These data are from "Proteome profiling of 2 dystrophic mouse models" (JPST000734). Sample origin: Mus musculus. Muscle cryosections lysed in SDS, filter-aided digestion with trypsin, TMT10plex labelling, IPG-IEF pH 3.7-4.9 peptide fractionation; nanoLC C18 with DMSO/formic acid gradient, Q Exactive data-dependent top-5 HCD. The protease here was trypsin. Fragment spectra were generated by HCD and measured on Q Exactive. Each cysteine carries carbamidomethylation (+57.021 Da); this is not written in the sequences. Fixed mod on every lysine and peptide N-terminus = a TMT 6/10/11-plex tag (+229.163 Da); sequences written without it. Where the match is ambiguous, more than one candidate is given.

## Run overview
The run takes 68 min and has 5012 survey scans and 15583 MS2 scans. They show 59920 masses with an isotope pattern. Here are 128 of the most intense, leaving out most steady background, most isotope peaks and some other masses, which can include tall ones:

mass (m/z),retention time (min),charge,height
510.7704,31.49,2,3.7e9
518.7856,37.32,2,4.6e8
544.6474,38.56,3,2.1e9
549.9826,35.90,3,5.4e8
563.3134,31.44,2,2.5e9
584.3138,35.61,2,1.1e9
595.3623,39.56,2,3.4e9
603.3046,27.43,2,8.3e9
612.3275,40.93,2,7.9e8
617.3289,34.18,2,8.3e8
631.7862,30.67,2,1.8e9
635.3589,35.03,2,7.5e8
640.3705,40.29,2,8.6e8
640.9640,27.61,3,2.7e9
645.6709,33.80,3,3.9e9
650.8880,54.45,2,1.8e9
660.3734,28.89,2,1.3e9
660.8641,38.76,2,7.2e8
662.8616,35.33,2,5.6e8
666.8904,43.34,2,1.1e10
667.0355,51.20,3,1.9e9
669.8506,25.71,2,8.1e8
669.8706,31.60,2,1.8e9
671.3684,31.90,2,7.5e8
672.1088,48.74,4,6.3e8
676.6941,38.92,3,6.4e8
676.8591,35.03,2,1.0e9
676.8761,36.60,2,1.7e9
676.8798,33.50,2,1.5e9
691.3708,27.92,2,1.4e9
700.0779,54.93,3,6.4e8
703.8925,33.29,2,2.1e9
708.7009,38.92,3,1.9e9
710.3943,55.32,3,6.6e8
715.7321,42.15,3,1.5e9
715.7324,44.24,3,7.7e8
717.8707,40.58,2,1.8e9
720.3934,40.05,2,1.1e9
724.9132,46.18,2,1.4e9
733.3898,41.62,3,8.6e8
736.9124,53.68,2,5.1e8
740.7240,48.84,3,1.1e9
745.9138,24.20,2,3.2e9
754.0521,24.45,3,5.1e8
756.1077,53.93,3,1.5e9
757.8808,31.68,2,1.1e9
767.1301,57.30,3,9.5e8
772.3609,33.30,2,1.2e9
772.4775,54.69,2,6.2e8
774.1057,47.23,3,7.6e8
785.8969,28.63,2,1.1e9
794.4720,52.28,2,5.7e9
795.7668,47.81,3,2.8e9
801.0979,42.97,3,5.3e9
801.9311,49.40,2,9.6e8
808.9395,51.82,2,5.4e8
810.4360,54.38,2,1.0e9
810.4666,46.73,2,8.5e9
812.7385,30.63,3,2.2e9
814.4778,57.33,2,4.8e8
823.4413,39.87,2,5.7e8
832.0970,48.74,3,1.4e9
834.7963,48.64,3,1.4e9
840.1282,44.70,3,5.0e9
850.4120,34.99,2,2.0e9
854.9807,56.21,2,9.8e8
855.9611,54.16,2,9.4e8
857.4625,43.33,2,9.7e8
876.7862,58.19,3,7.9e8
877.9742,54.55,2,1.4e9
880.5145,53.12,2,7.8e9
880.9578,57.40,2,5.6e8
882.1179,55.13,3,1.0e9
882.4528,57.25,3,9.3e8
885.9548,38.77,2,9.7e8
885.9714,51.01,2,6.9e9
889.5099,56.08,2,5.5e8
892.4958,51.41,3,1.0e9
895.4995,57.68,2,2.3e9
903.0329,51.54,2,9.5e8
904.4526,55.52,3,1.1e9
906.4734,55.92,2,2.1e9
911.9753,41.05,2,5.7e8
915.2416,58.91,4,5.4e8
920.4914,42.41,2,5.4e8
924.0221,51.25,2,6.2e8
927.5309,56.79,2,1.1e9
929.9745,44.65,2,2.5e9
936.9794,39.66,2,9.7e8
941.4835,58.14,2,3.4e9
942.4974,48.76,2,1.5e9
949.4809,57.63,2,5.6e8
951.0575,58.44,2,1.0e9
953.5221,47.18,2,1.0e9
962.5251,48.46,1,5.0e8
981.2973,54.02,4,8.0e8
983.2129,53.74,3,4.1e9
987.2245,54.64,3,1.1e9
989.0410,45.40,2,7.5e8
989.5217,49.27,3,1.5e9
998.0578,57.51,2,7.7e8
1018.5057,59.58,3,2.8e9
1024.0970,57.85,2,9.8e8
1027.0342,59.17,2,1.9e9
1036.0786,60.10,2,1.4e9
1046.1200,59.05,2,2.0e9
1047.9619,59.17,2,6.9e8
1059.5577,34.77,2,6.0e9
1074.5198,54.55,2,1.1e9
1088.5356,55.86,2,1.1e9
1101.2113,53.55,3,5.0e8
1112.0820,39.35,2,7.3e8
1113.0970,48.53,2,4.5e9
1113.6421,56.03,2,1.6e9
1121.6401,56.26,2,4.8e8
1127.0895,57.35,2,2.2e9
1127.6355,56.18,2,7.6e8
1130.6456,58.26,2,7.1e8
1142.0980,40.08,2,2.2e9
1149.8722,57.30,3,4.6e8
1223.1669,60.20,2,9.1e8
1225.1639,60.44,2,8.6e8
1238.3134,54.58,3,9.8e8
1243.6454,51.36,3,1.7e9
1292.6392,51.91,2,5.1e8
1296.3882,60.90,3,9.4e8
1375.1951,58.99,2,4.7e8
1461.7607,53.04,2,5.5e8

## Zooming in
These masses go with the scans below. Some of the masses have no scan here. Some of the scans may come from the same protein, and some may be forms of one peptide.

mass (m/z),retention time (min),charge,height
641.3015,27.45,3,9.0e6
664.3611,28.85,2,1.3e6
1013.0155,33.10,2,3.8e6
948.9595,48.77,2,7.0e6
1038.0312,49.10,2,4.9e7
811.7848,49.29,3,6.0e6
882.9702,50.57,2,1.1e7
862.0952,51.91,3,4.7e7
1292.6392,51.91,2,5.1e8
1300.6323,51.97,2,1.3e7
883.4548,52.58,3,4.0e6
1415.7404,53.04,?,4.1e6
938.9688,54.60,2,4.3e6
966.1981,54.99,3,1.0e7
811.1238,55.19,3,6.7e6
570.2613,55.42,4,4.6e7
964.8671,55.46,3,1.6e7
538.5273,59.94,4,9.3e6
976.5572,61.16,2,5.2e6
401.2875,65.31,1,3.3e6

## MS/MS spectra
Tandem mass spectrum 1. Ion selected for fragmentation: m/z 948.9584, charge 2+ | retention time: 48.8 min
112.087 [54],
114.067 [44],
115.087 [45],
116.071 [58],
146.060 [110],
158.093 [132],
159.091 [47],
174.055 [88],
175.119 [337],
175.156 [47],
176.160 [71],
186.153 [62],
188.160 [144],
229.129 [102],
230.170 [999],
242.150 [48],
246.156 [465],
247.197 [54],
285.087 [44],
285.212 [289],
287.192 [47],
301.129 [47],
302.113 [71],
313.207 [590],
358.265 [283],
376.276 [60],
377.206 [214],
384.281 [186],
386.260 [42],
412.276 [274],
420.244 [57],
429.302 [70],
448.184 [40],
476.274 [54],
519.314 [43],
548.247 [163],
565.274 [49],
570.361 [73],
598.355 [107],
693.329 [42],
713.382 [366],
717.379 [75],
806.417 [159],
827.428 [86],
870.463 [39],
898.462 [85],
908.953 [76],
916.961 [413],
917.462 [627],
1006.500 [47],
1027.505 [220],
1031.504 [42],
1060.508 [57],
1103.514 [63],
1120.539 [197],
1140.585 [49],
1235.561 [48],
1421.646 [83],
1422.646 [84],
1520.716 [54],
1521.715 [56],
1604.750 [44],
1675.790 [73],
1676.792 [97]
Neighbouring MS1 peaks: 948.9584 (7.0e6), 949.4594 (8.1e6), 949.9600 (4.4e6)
Peptide candidates:
1. M[+15.9949]VWDNAEIQW[+3.9949]EAR - 0.90
Labelled peaks:
imm. R-17 112.087
y1-17 158.093
imm. W 159.091
y1 175.119
y2-17 229.129
whole tag 230.170
y2 246.156
b1 377.206
b2-64 412.276
internal QW[+3.9949]E 448.184
b2 476.274
y4-17 548.247
y4 565.274
b3-64 598.355
y5 693.329
b4-64 713.382
y6 806.417
b5-64 827.428
b6-64 898.462
p-64(2+) 916.961
p-64(2+) iso1 917.462
y8 1006.500
b7-64 1027.505
y9-17 1103.514
y9 1120.539
b8-64 1140.585
y10 1235.561
y11 1421.646
y11 iso1 1422.646
y12 1520.716
y12 iso1 1521.715

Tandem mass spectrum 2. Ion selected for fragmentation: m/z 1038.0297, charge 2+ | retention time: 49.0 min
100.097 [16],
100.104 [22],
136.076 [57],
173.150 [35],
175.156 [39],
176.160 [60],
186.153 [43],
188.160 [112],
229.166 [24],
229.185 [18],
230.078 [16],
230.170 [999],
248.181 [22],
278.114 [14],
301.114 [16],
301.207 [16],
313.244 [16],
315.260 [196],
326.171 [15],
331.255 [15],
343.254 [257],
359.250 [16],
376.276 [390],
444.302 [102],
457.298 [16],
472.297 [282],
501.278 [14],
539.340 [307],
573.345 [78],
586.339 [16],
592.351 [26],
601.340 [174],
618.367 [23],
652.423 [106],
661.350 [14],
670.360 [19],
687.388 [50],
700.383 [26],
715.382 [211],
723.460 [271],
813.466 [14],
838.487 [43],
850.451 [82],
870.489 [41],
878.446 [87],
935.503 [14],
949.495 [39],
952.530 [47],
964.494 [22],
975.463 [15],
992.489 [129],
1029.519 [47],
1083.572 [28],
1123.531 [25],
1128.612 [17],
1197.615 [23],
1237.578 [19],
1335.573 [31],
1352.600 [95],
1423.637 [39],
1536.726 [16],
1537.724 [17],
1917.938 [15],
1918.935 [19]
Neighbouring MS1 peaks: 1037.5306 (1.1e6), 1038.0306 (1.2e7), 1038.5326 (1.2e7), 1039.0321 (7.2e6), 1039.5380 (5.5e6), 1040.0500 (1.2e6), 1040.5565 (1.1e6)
Peptide candidates:
1. LEENYNMNDALYK - 0.99
Labelled peaks:
imm. Y 136.076
internal ND 230.078
whole tag 230.170
internal NY 278.114
internal NDA 301.114
a1 315.260
b1 343.254
y1-17 359.250
y1 376.276
a2 444.302
b2 472.297
y2 539.340
a3 573.345
b3 601.340
y3 652.423
a4 687.388
b4 715.382
y4 723.460
y5 838.487
a5 850.451
b5 878.446
y6-17 935.503
y6 952.530
a6 964.494
b6-17 975.463
b6 992.489
p-17(2+) 1029.519
y7 1083.572
b7 1123.531
y8 1197.615
b8 1237.578
b9-17 1335.573
b9 1352.600
b10 1423.637
b11 1536.726
b11 iso1 1537.724

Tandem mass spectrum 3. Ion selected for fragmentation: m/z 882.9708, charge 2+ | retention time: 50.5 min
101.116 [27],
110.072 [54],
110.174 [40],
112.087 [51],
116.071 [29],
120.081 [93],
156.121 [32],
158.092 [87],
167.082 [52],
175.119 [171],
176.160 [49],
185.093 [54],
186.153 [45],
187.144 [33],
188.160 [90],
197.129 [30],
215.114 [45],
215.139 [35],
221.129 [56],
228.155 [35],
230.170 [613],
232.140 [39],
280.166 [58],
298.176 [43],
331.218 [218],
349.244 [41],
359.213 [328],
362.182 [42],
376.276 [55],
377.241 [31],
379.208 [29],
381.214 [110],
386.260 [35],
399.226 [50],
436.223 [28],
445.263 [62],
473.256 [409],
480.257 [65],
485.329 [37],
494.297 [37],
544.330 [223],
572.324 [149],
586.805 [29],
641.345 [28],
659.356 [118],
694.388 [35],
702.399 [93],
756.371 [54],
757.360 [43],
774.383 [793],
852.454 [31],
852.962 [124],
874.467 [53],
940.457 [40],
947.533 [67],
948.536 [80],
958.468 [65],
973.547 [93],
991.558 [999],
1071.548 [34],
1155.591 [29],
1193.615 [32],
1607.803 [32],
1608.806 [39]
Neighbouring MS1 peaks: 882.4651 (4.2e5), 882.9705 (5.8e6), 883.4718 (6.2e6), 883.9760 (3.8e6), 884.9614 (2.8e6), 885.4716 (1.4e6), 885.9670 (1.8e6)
Peptide candidates:
1. ENVSDPSLTITFGR - 0.99
Labelled peaks:
imm. R-17 112.087
imm. F 120.081
y1-17 158.092
internal PS-18 167.082
y1 175.119
internal PS 185.093
internal LT-28 187.144
internal LT-18 197.129
y2-17 215.114
internal LT 215.139
whole tag 230.170
y2 232.140
internal PSL-18 280.166
internal PSL 298.176
a1 331.218
b1 359.213
y3-17 362.182
y3 379.208
internal PSLT 399.226
a2 445.263
b2 473.256
y4 480.257
a3 544.330
b3 572.324
b4-18 641.345
b4 659.356
y6 694.388
b5-18 756.371
b5-17 757.360
b5 774.383
b7-18 940.457
b7 958.468
y9-18 973.547
y9 991.558
b8 1071.548
y11 1193.615

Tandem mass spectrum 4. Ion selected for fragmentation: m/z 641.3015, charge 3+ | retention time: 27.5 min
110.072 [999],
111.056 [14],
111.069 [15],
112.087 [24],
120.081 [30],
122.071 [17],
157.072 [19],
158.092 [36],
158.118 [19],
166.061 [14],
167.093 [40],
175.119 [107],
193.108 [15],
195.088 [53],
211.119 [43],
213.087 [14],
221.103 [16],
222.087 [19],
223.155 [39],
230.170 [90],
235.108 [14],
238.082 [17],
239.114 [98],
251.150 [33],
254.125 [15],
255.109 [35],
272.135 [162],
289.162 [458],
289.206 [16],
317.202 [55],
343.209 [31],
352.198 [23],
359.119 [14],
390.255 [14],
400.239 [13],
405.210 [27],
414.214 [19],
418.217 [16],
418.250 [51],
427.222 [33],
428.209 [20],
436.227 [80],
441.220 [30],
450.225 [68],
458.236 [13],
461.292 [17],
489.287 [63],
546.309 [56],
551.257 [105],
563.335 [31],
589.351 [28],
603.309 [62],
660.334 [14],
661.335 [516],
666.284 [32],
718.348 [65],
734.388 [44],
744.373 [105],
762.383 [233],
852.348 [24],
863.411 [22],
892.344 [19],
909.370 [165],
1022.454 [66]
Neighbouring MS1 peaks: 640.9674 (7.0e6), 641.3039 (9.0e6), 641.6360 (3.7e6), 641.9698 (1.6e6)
Peptide candidates: unidentified

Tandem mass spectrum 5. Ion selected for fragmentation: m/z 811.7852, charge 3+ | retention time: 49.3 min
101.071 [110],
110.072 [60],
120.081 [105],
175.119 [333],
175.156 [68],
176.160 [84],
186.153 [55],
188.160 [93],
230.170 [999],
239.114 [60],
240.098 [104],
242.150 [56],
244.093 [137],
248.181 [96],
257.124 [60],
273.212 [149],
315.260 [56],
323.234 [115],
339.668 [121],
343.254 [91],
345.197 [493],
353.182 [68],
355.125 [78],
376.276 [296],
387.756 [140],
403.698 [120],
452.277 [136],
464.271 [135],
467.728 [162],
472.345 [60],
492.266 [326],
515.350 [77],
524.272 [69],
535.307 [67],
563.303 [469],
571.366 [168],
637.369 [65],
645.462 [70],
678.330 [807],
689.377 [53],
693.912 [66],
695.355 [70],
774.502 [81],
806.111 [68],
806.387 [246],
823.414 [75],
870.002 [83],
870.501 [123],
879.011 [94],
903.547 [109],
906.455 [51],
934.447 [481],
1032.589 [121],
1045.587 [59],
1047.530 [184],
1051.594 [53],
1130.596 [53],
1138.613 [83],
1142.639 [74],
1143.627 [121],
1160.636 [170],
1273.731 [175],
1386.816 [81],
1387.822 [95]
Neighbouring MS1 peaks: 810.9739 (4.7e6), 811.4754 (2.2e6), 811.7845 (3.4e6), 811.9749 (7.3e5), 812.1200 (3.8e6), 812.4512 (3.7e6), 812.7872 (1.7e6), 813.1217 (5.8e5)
Peptide candidates:
1. DFADQQLLIQEEEIKR - 0.99
Labelled peaks:
imm. Q 101.071
imm. F 120.081
y1 175.119
whole tag 230.170
internal QL 242.150
internal DQ 244.093
internal QQ 257.124
y3(2+) 323.234
b1 345.197
y4(2+) 387.756
y5(2+) 452.277
a2 464.271
b2 492.266
y2-17 515.350
a3 535.307
b3 563.303
y8(2+) 637.369
y3 645.462
b4 678.330
y9(2+) 693.912
y4 774.502
p-17(3+) 806.111
b5 806.387
y12-17(2+) 870.002
y12-17(2+) iso1 870.501
y5 903.547
a6 906.455
b6 934.447
y6 1032.589
b7 1047.530
y7-18 1142.639
y7-17 1143.627
y8 1273.731
y9 1386.816
y9 iso1 1387.822

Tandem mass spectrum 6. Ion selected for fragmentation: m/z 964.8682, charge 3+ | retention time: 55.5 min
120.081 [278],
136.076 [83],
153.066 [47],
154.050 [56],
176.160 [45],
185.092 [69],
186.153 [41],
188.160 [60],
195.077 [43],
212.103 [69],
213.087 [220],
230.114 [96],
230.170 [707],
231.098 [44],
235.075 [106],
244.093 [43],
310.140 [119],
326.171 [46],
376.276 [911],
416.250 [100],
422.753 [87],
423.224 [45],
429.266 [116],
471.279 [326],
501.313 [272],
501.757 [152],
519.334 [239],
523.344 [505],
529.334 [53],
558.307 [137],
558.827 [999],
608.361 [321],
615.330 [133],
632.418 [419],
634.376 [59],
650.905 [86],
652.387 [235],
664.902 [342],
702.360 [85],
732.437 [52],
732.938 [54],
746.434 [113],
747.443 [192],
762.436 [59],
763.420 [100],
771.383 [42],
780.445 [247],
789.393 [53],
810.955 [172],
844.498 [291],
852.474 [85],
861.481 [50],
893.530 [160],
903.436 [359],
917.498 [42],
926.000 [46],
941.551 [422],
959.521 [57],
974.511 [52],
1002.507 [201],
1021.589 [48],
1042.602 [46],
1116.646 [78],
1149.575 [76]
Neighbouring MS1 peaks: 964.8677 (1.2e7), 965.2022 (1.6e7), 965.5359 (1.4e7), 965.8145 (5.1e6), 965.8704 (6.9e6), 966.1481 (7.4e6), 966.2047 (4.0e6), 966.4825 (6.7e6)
Peptide candidates:
1. WLKDDVLYETETPPDLE[+14.0157]K - 0.90
Labelled peaks:
imm. Y 136.076
internal PD-28 185.092
internal PD 213.087
whole tag 230.170
internal ET 231.098
internal PPD 310.140
internal PDL 326.171
y1 376.276
b1 416.250
y5(2+) 422.753
internal PPDL 423.224
y6(2+) 471.279
b4(2+) 501.313
y2 519.334
b2 529.334
b5(2+) 558.827
b6(2+) 608.361
y3 632.418
b7(2+) 664.902
b8(2+) 746.434
y4 747.443
b9(2+) 810.955
y5 844.498
b10-18(2+) 852.474
b10(2+) 861.481
b11(2+) 926.000
y6 941.551
y7 1042.602
b5 1116.646

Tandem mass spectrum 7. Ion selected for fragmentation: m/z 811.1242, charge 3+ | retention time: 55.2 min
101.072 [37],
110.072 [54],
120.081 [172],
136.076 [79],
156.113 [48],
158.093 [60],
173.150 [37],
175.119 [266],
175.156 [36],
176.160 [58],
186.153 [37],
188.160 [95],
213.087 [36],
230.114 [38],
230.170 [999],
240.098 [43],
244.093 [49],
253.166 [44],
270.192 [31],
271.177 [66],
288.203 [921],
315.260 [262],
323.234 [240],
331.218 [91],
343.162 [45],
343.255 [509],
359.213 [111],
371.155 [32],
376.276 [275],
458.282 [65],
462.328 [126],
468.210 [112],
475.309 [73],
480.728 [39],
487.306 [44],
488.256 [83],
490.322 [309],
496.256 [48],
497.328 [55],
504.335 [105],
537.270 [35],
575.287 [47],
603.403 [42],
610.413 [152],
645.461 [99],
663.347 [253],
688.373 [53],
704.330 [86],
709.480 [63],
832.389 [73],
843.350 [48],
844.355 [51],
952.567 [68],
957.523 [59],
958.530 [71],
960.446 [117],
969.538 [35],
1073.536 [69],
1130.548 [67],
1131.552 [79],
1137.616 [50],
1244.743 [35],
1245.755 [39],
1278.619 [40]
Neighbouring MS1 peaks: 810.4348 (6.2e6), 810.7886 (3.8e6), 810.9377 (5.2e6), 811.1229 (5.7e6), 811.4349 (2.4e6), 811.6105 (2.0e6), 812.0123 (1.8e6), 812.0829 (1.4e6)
Peptide candidates:
1. EESEQQLILELEDLRK with an M+1 precursor - 0.99
Labelled peaks:
imm. Q 101.072
whole tag 230.170
y3(2+) 323.234
a1 331.218
b1 359.213
y1 376.276
b2 488.256
b3 575.287
y3 645.461
b4 704.330
b5 832.389
b6 960.446
b7 1073.536
y8 1244.743
y8 iso1 1245.755

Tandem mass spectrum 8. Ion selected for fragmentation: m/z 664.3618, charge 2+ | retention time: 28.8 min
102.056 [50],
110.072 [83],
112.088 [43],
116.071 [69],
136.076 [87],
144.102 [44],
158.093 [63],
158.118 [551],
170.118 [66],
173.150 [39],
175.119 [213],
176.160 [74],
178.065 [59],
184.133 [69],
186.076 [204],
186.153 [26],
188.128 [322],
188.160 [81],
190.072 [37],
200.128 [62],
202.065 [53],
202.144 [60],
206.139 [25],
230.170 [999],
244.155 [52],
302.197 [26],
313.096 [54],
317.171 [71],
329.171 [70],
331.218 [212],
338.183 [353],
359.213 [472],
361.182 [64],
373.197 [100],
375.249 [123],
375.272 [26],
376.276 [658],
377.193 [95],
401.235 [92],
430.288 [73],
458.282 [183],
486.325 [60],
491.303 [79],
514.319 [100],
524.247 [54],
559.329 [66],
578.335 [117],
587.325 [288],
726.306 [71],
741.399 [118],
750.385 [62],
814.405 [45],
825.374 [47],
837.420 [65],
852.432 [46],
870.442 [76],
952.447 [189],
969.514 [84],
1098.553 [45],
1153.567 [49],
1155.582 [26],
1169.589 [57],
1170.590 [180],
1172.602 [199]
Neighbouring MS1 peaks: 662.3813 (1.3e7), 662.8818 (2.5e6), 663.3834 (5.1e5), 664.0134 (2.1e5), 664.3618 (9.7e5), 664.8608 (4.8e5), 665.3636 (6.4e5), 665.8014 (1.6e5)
Peptide candidates:
1. EVEYSDK - 0.99
Labelled peaks:
imm. E 102.056
imm. Y 136.076
whole tag 230.170
a1 331.218
b1 359.213
y1 376.276
a2 430.288
b2 458.282
y2 491.303
a3 559.329
y3 578.335
b3 587.325
y4 741.399
b4 750.385
b5 837.420
y5-18 852.432
y5 870.442
b6 952.447
y6 969.514

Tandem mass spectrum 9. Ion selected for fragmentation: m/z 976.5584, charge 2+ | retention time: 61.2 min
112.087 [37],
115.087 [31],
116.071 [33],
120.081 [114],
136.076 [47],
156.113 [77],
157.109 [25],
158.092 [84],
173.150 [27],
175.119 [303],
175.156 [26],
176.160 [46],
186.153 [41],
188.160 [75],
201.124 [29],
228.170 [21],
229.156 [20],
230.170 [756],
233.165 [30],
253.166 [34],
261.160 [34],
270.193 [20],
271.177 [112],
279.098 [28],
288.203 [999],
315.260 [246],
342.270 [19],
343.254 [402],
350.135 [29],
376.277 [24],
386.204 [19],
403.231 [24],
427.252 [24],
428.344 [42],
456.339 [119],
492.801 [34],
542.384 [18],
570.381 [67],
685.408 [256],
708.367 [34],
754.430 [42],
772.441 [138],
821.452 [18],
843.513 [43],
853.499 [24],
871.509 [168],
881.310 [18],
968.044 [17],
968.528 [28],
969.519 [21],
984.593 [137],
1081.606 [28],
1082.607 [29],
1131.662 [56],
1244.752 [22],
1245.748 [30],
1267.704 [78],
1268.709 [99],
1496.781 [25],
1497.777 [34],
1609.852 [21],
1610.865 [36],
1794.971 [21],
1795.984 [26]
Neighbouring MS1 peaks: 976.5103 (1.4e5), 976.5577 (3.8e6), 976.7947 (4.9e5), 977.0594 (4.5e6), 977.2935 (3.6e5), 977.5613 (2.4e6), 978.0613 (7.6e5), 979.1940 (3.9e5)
Peptide candidates:
1. LLNDSVLFLAAYDLR - 0.99
Labelled peaks:
imm. R-17 112.087
imm. F 120.081
imm. Y 136.076
y1-18 157.109
y1-17 158.092
y1 175.119
whole tag 230.170
internal LF-28 233.165
internal LF 261.160
y2-18 270.193
y2-17 271.177
internal YD 279.098
y2 288.203
a1 315.260
b1 343.254
internal AYD 350.135
y3-17 386.204
y3 403.231
a2 428.344
b2 456.339
a3 542.384
b3 570.381
b4 685.408
y6 708.367
b5-18 754.430
b5 772.441
y7 821.452
a6 843.513
b6-18 853.499
b6 871.509
p-17(2+) 968.044
y8 968.528
b7 984.593
y9 1081.606
y9 iso1 1082.607
b8 1131.662
b9 1244.752
b9 iso1 1245.748
y11 1267.704
y11 iso1 1268.709
y13 1496.781
y13 iso1 1497.777
y14 1609.852
y14 iso1 1610.865

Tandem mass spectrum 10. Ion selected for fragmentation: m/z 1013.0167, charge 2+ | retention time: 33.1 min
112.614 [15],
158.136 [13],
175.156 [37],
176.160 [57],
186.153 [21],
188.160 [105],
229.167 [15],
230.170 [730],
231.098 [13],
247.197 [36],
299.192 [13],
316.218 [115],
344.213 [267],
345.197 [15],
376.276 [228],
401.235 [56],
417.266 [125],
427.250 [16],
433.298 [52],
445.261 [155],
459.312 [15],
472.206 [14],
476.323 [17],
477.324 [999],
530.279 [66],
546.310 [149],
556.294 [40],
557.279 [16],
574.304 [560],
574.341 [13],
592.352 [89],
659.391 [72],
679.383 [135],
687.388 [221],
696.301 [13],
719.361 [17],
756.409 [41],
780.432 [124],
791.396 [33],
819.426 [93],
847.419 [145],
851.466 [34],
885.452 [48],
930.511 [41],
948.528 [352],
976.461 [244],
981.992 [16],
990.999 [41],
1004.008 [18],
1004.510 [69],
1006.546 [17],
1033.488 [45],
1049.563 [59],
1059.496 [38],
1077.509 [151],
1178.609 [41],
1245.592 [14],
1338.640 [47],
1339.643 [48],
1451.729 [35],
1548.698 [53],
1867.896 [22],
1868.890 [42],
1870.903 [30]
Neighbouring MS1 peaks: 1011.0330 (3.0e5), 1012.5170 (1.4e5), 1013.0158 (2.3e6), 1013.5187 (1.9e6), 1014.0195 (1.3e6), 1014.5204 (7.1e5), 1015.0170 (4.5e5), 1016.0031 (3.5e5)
Peptide candidates:
1. NTELCETPATSDTK - 0.99
Labelled peaks:
whole tag 230.170
internal TE 231.098
a1 316.218
b1 344.213
y1 376.276
a2 417.266
b2-18 427.250
b2 445.261
y2-18 459.312
internal PATSD 472.206
y2 477.324
a3 546.310
b3-18 556.294
b3-17 557.279
b3 574.304
y3-18 574.341
y3 592.352
a4 659.391
y4 679.383
b4 687.388
y5 780.432
a5 819.426
b5 847.419
y6 851.466
y7-18 930.511
y7 948.528
b6 976.461
p-18(2+) 1004.008
p-17(2+) 1004.510
y8 1049.563
b7-18 1059.496
b7 1077.509
y9 1178.609
b9 1245.592
y10 1338.640
y10 iso1 1339.643
y11 1451.729
b12 1548.698

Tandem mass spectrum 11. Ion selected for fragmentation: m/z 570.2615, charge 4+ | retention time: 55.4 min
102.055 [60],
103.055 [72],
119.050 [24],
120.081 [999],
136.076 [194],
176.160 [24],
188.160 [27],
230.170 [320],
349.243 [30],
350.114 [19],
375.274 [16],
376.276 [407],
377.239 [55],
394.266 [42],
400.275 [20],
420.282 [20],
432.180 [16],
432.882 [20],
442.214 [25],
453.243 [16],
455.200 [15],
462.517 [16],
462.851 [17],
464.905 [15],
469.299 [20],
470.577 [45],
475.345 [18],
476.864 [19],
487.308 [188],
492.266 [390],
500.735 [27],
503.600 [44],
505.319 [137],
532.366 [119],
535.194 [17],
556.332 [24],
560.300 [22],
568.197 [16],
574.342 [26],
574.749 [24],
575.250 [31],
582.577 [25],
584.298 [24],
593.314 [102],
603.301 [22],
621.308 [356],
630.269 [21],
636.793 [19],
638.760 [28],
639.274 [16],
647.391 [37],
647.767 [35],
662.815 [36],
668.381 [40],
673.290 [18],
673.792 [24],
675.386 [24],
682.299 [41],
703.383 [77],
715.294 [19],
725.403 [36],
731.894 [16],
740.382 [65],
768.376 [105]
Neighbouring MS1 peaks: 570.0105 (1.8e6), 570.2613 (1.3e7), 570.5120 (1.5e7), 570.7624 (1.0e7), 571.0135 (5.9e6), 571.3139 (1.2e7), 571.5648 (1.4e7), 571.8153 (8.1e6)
Peptide candidates: unidentified

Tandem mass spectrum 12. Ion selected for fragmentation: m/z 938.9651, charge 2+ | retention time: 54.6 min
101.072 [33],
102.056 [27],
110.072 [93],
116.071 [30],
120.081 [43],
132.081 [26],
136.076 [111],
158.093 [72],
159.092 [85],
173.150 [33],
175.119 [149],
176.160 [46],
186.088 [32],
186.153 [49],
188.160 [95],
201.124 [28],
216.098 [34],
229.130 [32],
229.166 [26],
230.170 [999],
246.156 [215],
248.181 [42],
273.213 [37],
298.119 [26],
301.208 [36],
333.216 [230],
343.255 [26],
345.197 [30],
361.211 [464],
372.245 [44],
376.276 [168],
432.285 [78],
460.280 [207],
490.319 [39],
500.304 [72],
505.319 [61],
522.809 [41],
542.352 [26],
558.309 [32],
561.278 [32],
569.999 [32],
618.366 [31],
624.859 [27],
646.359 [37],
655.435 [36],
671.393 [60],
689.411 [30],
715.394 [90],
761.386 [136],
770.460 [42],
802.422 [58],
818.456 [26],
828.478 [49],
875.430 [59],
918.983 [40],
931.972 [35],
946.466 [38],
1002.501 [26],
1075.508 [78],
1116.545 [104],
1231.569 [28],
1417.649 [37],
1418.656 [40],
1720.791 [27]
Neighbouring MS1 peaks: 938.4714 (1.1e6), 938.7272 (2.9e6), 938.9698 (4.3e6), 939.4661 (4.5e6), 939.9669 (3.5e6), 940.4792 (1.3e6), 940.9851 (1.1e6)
Peptide candidates:
1. MVWDNAEIQWEAR - 0.99
Labelled peaks:
imm. Q 101.072
imm. E 102.056
y1-17 158.093
imm. W 159.092
y1 175.119
internal NA 186.088
y2-17 229.130
whole tag 230.170
y2 246.156
a1 333.216
b1 361.211
a2 432.285
b2 460.280
y4 561.278
a3 618.366
b3 646.359
b4 761.386
y6 802.422
b5 875.430
b6 946.466
y8 1002.501
b7 1075.508
y9 1116.545
y10 1231.569
y11 1417.649
y11 iso1 1418.656

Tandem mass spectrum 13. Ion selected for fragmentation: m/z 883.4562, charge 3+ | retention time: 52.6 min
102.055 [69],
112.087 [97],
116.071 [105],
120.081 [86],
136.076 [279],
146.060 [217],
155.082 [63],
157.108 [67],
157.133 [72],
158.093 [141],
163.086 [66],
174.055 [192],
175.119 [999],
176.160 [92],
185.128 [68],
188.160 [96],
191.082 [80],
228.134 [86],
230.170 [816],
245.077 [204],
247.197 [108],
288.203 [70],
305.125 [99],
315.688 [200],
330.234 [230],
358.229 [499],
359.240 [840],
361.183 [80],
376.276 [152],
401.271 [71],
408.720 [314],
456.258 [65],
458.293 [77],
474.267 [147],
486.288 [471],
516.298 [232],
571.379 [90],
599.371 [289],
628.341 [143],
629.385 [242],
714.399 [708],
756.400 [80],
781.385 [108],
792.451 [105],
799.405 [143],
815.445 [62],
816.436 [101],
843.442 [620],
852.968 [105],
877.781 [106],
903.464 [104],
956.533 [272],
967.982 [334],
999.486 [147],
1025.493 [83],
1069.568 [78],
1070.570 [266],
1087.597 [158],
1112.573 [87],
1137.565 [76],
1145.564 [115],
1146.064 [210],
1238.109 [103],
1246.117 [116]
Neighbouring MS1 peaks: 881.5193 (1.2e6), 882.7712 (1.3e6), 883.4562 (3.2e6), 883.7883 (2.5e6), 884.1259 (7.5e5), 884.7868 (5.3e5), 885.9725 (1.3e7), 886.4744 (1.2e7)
Peptide candidates:
1. QQLDELNW[+3.9949]STALAEGERDALR - 0.85
2. other - 0.15
Labelled peaks:
imm. E 102.055
imm. R-17 112.087
y1-18 157.108
internal AL-28 157.133
y1-17 158.093
y1 175.119
internal AL 185.128
internal LN 228.134
whole tag 230.170
internal DE 245.077
y2 288.203
internal NW[+3.9949] 305.125
y5(2+) 315.688
a1 330.234
b1 358.229
y3 359.240
y7(2+) 408.720
y4-18 456.258
a2 458.293
y4 474.267
b2 486.288
a3 571.379
b3 599.371
b4 714.399
y14-17(2+) 781.385
y7-17 799.405
a5 815.445
y7 816.436
b5 843.442
p-17(3+) 877.781
y16(2+) 903.464
b6 956.533
y17(2+) 967.982
y9-17 999.486
y18(2+) 1025.493
b7 1070.570
y10-17 1112.573
b18(2+) 1145.564
y20(2+) 1146.064

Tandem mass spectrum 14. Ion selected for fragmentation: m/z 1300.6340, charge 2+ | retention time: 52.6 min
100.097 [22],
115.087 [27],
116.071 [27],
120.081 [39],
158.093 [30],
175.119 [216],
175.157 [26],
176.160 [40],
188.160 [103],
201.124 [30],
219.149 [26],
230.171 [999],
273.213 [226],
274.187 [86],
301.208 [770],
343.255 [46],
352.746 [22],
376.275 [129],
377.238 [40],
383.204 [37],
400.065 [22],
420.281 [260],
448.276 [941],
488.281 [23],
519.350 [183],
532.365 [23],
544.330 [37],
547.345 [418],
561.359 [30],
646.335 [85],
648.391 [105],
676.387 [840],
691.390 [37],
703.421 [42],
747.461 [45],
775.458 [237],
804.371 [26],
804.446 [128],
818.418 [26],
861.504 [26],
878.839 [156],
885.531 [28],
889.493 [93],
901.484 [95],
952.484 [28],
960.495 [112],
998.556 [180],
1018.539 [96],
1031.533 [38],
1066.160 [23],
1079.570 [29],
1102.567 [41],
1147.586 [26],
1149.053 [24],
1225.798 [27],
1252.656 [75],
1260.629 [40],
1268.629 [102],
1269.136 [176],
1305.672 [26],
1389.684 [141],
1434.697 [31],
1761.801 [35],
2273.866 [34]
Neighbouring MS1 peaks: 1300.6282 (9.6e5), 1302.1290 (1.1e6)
Peptide candidates:
1. AFVEVNEEGTEAAAATAGM[+15.9949]MTVR - 0.60
2. AFVEVNEEGTEAAAATAGMM[+15.9949]TVR - 0.40
Localization is not certain.
Labelled peaks under the best match:
imm. F 120.081
y1-17 158.093
y1 175.119
internal TV 201.124
whole tag 230.171
a1 273.213
y2 274.187
b1 301.208
a2 420.281
b2 448.276
a3 519.350
b3 547.345
y6-64 646.335
a4 648.391
b4 676.387
a5 747.461
b5 775.458
y8-64 818.418
a6 861.504
b6 889.493
y10-64 960.495
b7 1018.539
y11-64 1031.533
y12-64 1102.567
b8 1147.586
p-64(2+) 1268.629
p-64(2+) iso1 1269.136
y15-64 1389.684
b11 1434.697
y18-64 1761.801

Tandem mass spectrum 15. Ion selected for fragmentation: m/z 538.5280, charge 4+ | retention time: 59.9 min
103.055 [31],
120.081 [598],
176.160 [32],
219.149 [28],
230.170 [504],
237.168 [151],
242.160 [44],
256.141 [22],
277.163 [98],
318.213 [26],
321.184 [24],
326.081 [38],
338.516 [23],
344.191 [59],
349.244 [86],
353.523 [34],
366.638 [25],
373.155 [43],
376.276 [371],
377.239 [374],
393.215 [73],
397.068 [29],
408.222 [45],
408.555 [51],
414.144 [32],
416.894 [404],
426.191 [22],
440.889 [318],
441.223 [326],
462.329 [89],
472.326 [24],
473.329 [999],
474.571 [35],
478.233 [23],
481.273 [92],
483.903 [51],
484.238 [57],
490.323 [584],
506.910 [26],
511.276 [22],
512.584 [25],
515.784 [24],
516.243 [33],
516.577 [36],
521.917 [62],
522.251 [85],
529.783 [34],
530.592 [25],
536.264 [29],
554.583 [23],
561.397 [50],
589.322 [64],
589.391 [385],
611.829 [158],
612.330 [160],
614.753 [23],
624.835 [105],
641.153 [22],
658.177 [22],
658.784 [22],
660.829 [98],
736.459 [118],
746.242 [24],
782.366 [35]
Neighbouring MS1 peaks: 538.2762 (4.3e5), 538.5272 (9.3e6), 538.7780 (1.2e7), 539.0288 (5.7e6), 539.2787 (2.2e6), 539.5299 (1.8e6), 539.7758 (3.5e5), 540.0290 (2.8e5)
Peptide candidates:
1. FLVFVANFDENDPK with a calcium ion in place of two protons (+37.947 Da) (unlocalised) - 0.90
Labelled peaks:
imm. F 120.081
whole tag 230.170
y2(2+) 237.168
a1 349.244
y1 376.276
b1 377.239
internal D[+37.9469]EN 397.068
a2 462.329
y2 473.329
b2 490.323
a3 561.397
b3 589.391
y8-17(2+) 614.753
y9(2+) 658.784
b4 736.459

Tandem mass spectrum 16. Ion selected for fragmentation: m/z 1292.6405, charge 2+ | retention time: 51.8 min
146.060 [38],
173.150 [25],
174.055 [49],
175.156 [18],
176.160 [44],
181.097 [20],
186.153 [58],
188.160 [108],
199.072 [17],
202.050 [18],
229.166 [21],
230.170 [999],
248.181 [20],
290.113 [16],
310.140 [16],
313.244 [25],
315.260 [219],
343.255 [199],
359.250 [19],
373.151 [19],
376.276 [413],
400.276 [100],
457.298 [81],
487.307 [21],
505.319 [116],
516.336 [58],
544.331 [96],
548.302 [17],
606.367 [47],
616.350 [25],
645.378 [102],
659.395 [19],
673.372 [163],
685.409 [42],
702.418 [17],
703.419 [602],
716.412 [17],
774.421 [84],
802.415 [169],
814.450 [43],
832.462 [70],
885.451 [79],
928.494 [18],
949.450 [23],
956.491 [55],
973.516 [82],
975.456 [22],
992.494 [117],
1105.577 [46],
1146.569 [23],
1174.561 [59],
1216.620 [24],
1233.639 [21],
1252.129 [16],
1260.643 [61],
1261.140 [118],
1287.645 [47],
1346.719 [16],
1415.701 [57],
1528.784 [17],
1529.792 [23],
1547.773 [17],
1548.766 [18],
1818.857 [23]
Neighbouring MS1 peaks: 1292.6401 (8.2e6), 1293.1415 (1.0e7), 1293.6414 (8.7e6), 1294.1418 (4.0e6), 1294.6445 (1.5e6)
Peptide candidates:
1. IGGSEEM[+15.9949]AW[+31.9898]LQICEPTEK - 0.90
Labelled peaks:
whole tag 230.170
internal AW[+31.9898] 290.113
a1 315.260
b1 343.255
y1-17 359.250
y1 376.276
b2 400.276
b3 457.298
y2-18 487.307
y2 505.319
a4 516.336
b4 544.331
y3 606.367
a5 645.378
b5 673.372
y4-18 685.409
y4 703.419
a6 774.421
b6 802.415
y5-18 814.450
y5 832.462
b7-64 885.451
b7 949.450
b8-64 956.491
y6 992.494
y7 1105.577
b9-64 1174.561
y8-17 1216.620
y8 1233.639
p-64(2+) 1260.643
p-64(2+) iso1 1261.140
b10-64 1287.645
y9 1346.719
b11-64 1415.701
b12-64 1528.784
b12-64 iso1 1529.792
y10-17 1547.773
y10-17 iso1 1548.766

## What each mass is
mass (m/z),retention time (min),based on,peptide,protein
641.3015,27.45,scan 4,unknown,-
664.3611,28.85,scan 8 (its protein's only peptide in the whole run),EVEYSDK,Ephb4 (rests on one peptide)
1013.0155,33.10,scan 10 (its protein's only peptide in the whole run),NTELCETPATSDTK,Ubxn4 (rests on one peptide)
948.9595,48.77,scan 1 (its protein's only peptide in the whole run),M[+15.9949]VWDNAEIQW[+3.9949]EAR,Art3 (rests on one peptide)
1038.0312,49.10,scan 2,LEENYNMNDALYK,Serpinb6
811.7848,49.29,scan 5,DFADQQLLIQEEEIKR,Pcnt
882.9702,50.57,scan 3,ENVSDPSLTITFGR,Lamp1
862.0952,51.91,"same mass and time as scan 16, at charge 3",IGGSEEM[+15.9949]AW[+31.9898]LQICEPTEK,Myom2
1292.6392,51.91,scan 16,IGGSEEM[+15.9949]AW[+31.9898]LQICEPTEK,Myom2
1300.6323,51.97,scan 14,AFVEVNEEGTEAAAATAGM[+15.9949]MTVR (site uncertain),Serpinb6
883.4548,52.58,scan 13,QQLDELNW[+3.9949]STALAEGERDALR,Synm
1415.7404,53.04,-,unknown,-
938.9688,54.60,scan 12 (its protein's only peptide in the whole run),MVWDNAEIQWEAR,Art3 (rests on one peptide)
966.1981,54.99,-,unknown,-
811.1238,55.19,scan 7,EESEQQLILELEDLRK with an M+1 precursor,Pcnt
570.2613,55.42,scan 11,unknown,-
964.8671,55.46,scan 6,WLKDDVLYETETPPDLE[+14.0157]K,Myom2
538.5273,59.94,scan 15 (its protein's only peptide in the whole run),"FLVFVANFDENDPK plus a calcium ion in place of two protons (+37.947 Da), site not determined",Gdi1 (rests on one peptide)
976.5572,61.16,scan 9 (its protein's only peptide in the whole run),LLNDSVLFLAAYDLR,Tbcc (rests on one peptide)
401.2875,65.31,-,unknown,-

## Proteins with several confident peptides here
- Scans 2 and 14: 2 peptides of Serpin B6 (Serpinb6, Q60854). These scans cover residues 278-290 and 321-343 of its 378 residues.
- Scans 5 and 7: 2 peptides of Pericentrin (Pcnt, P48725). These scans cover residues 1132-1147 and 1328-1343 of its 2898 residues.
- Scans 6 and 16: 2 peptides of Myomesin 2 (Myom2, Q14BI5). These scans cover residues 1163-1180 and 1279-1296 of its 1463 residues.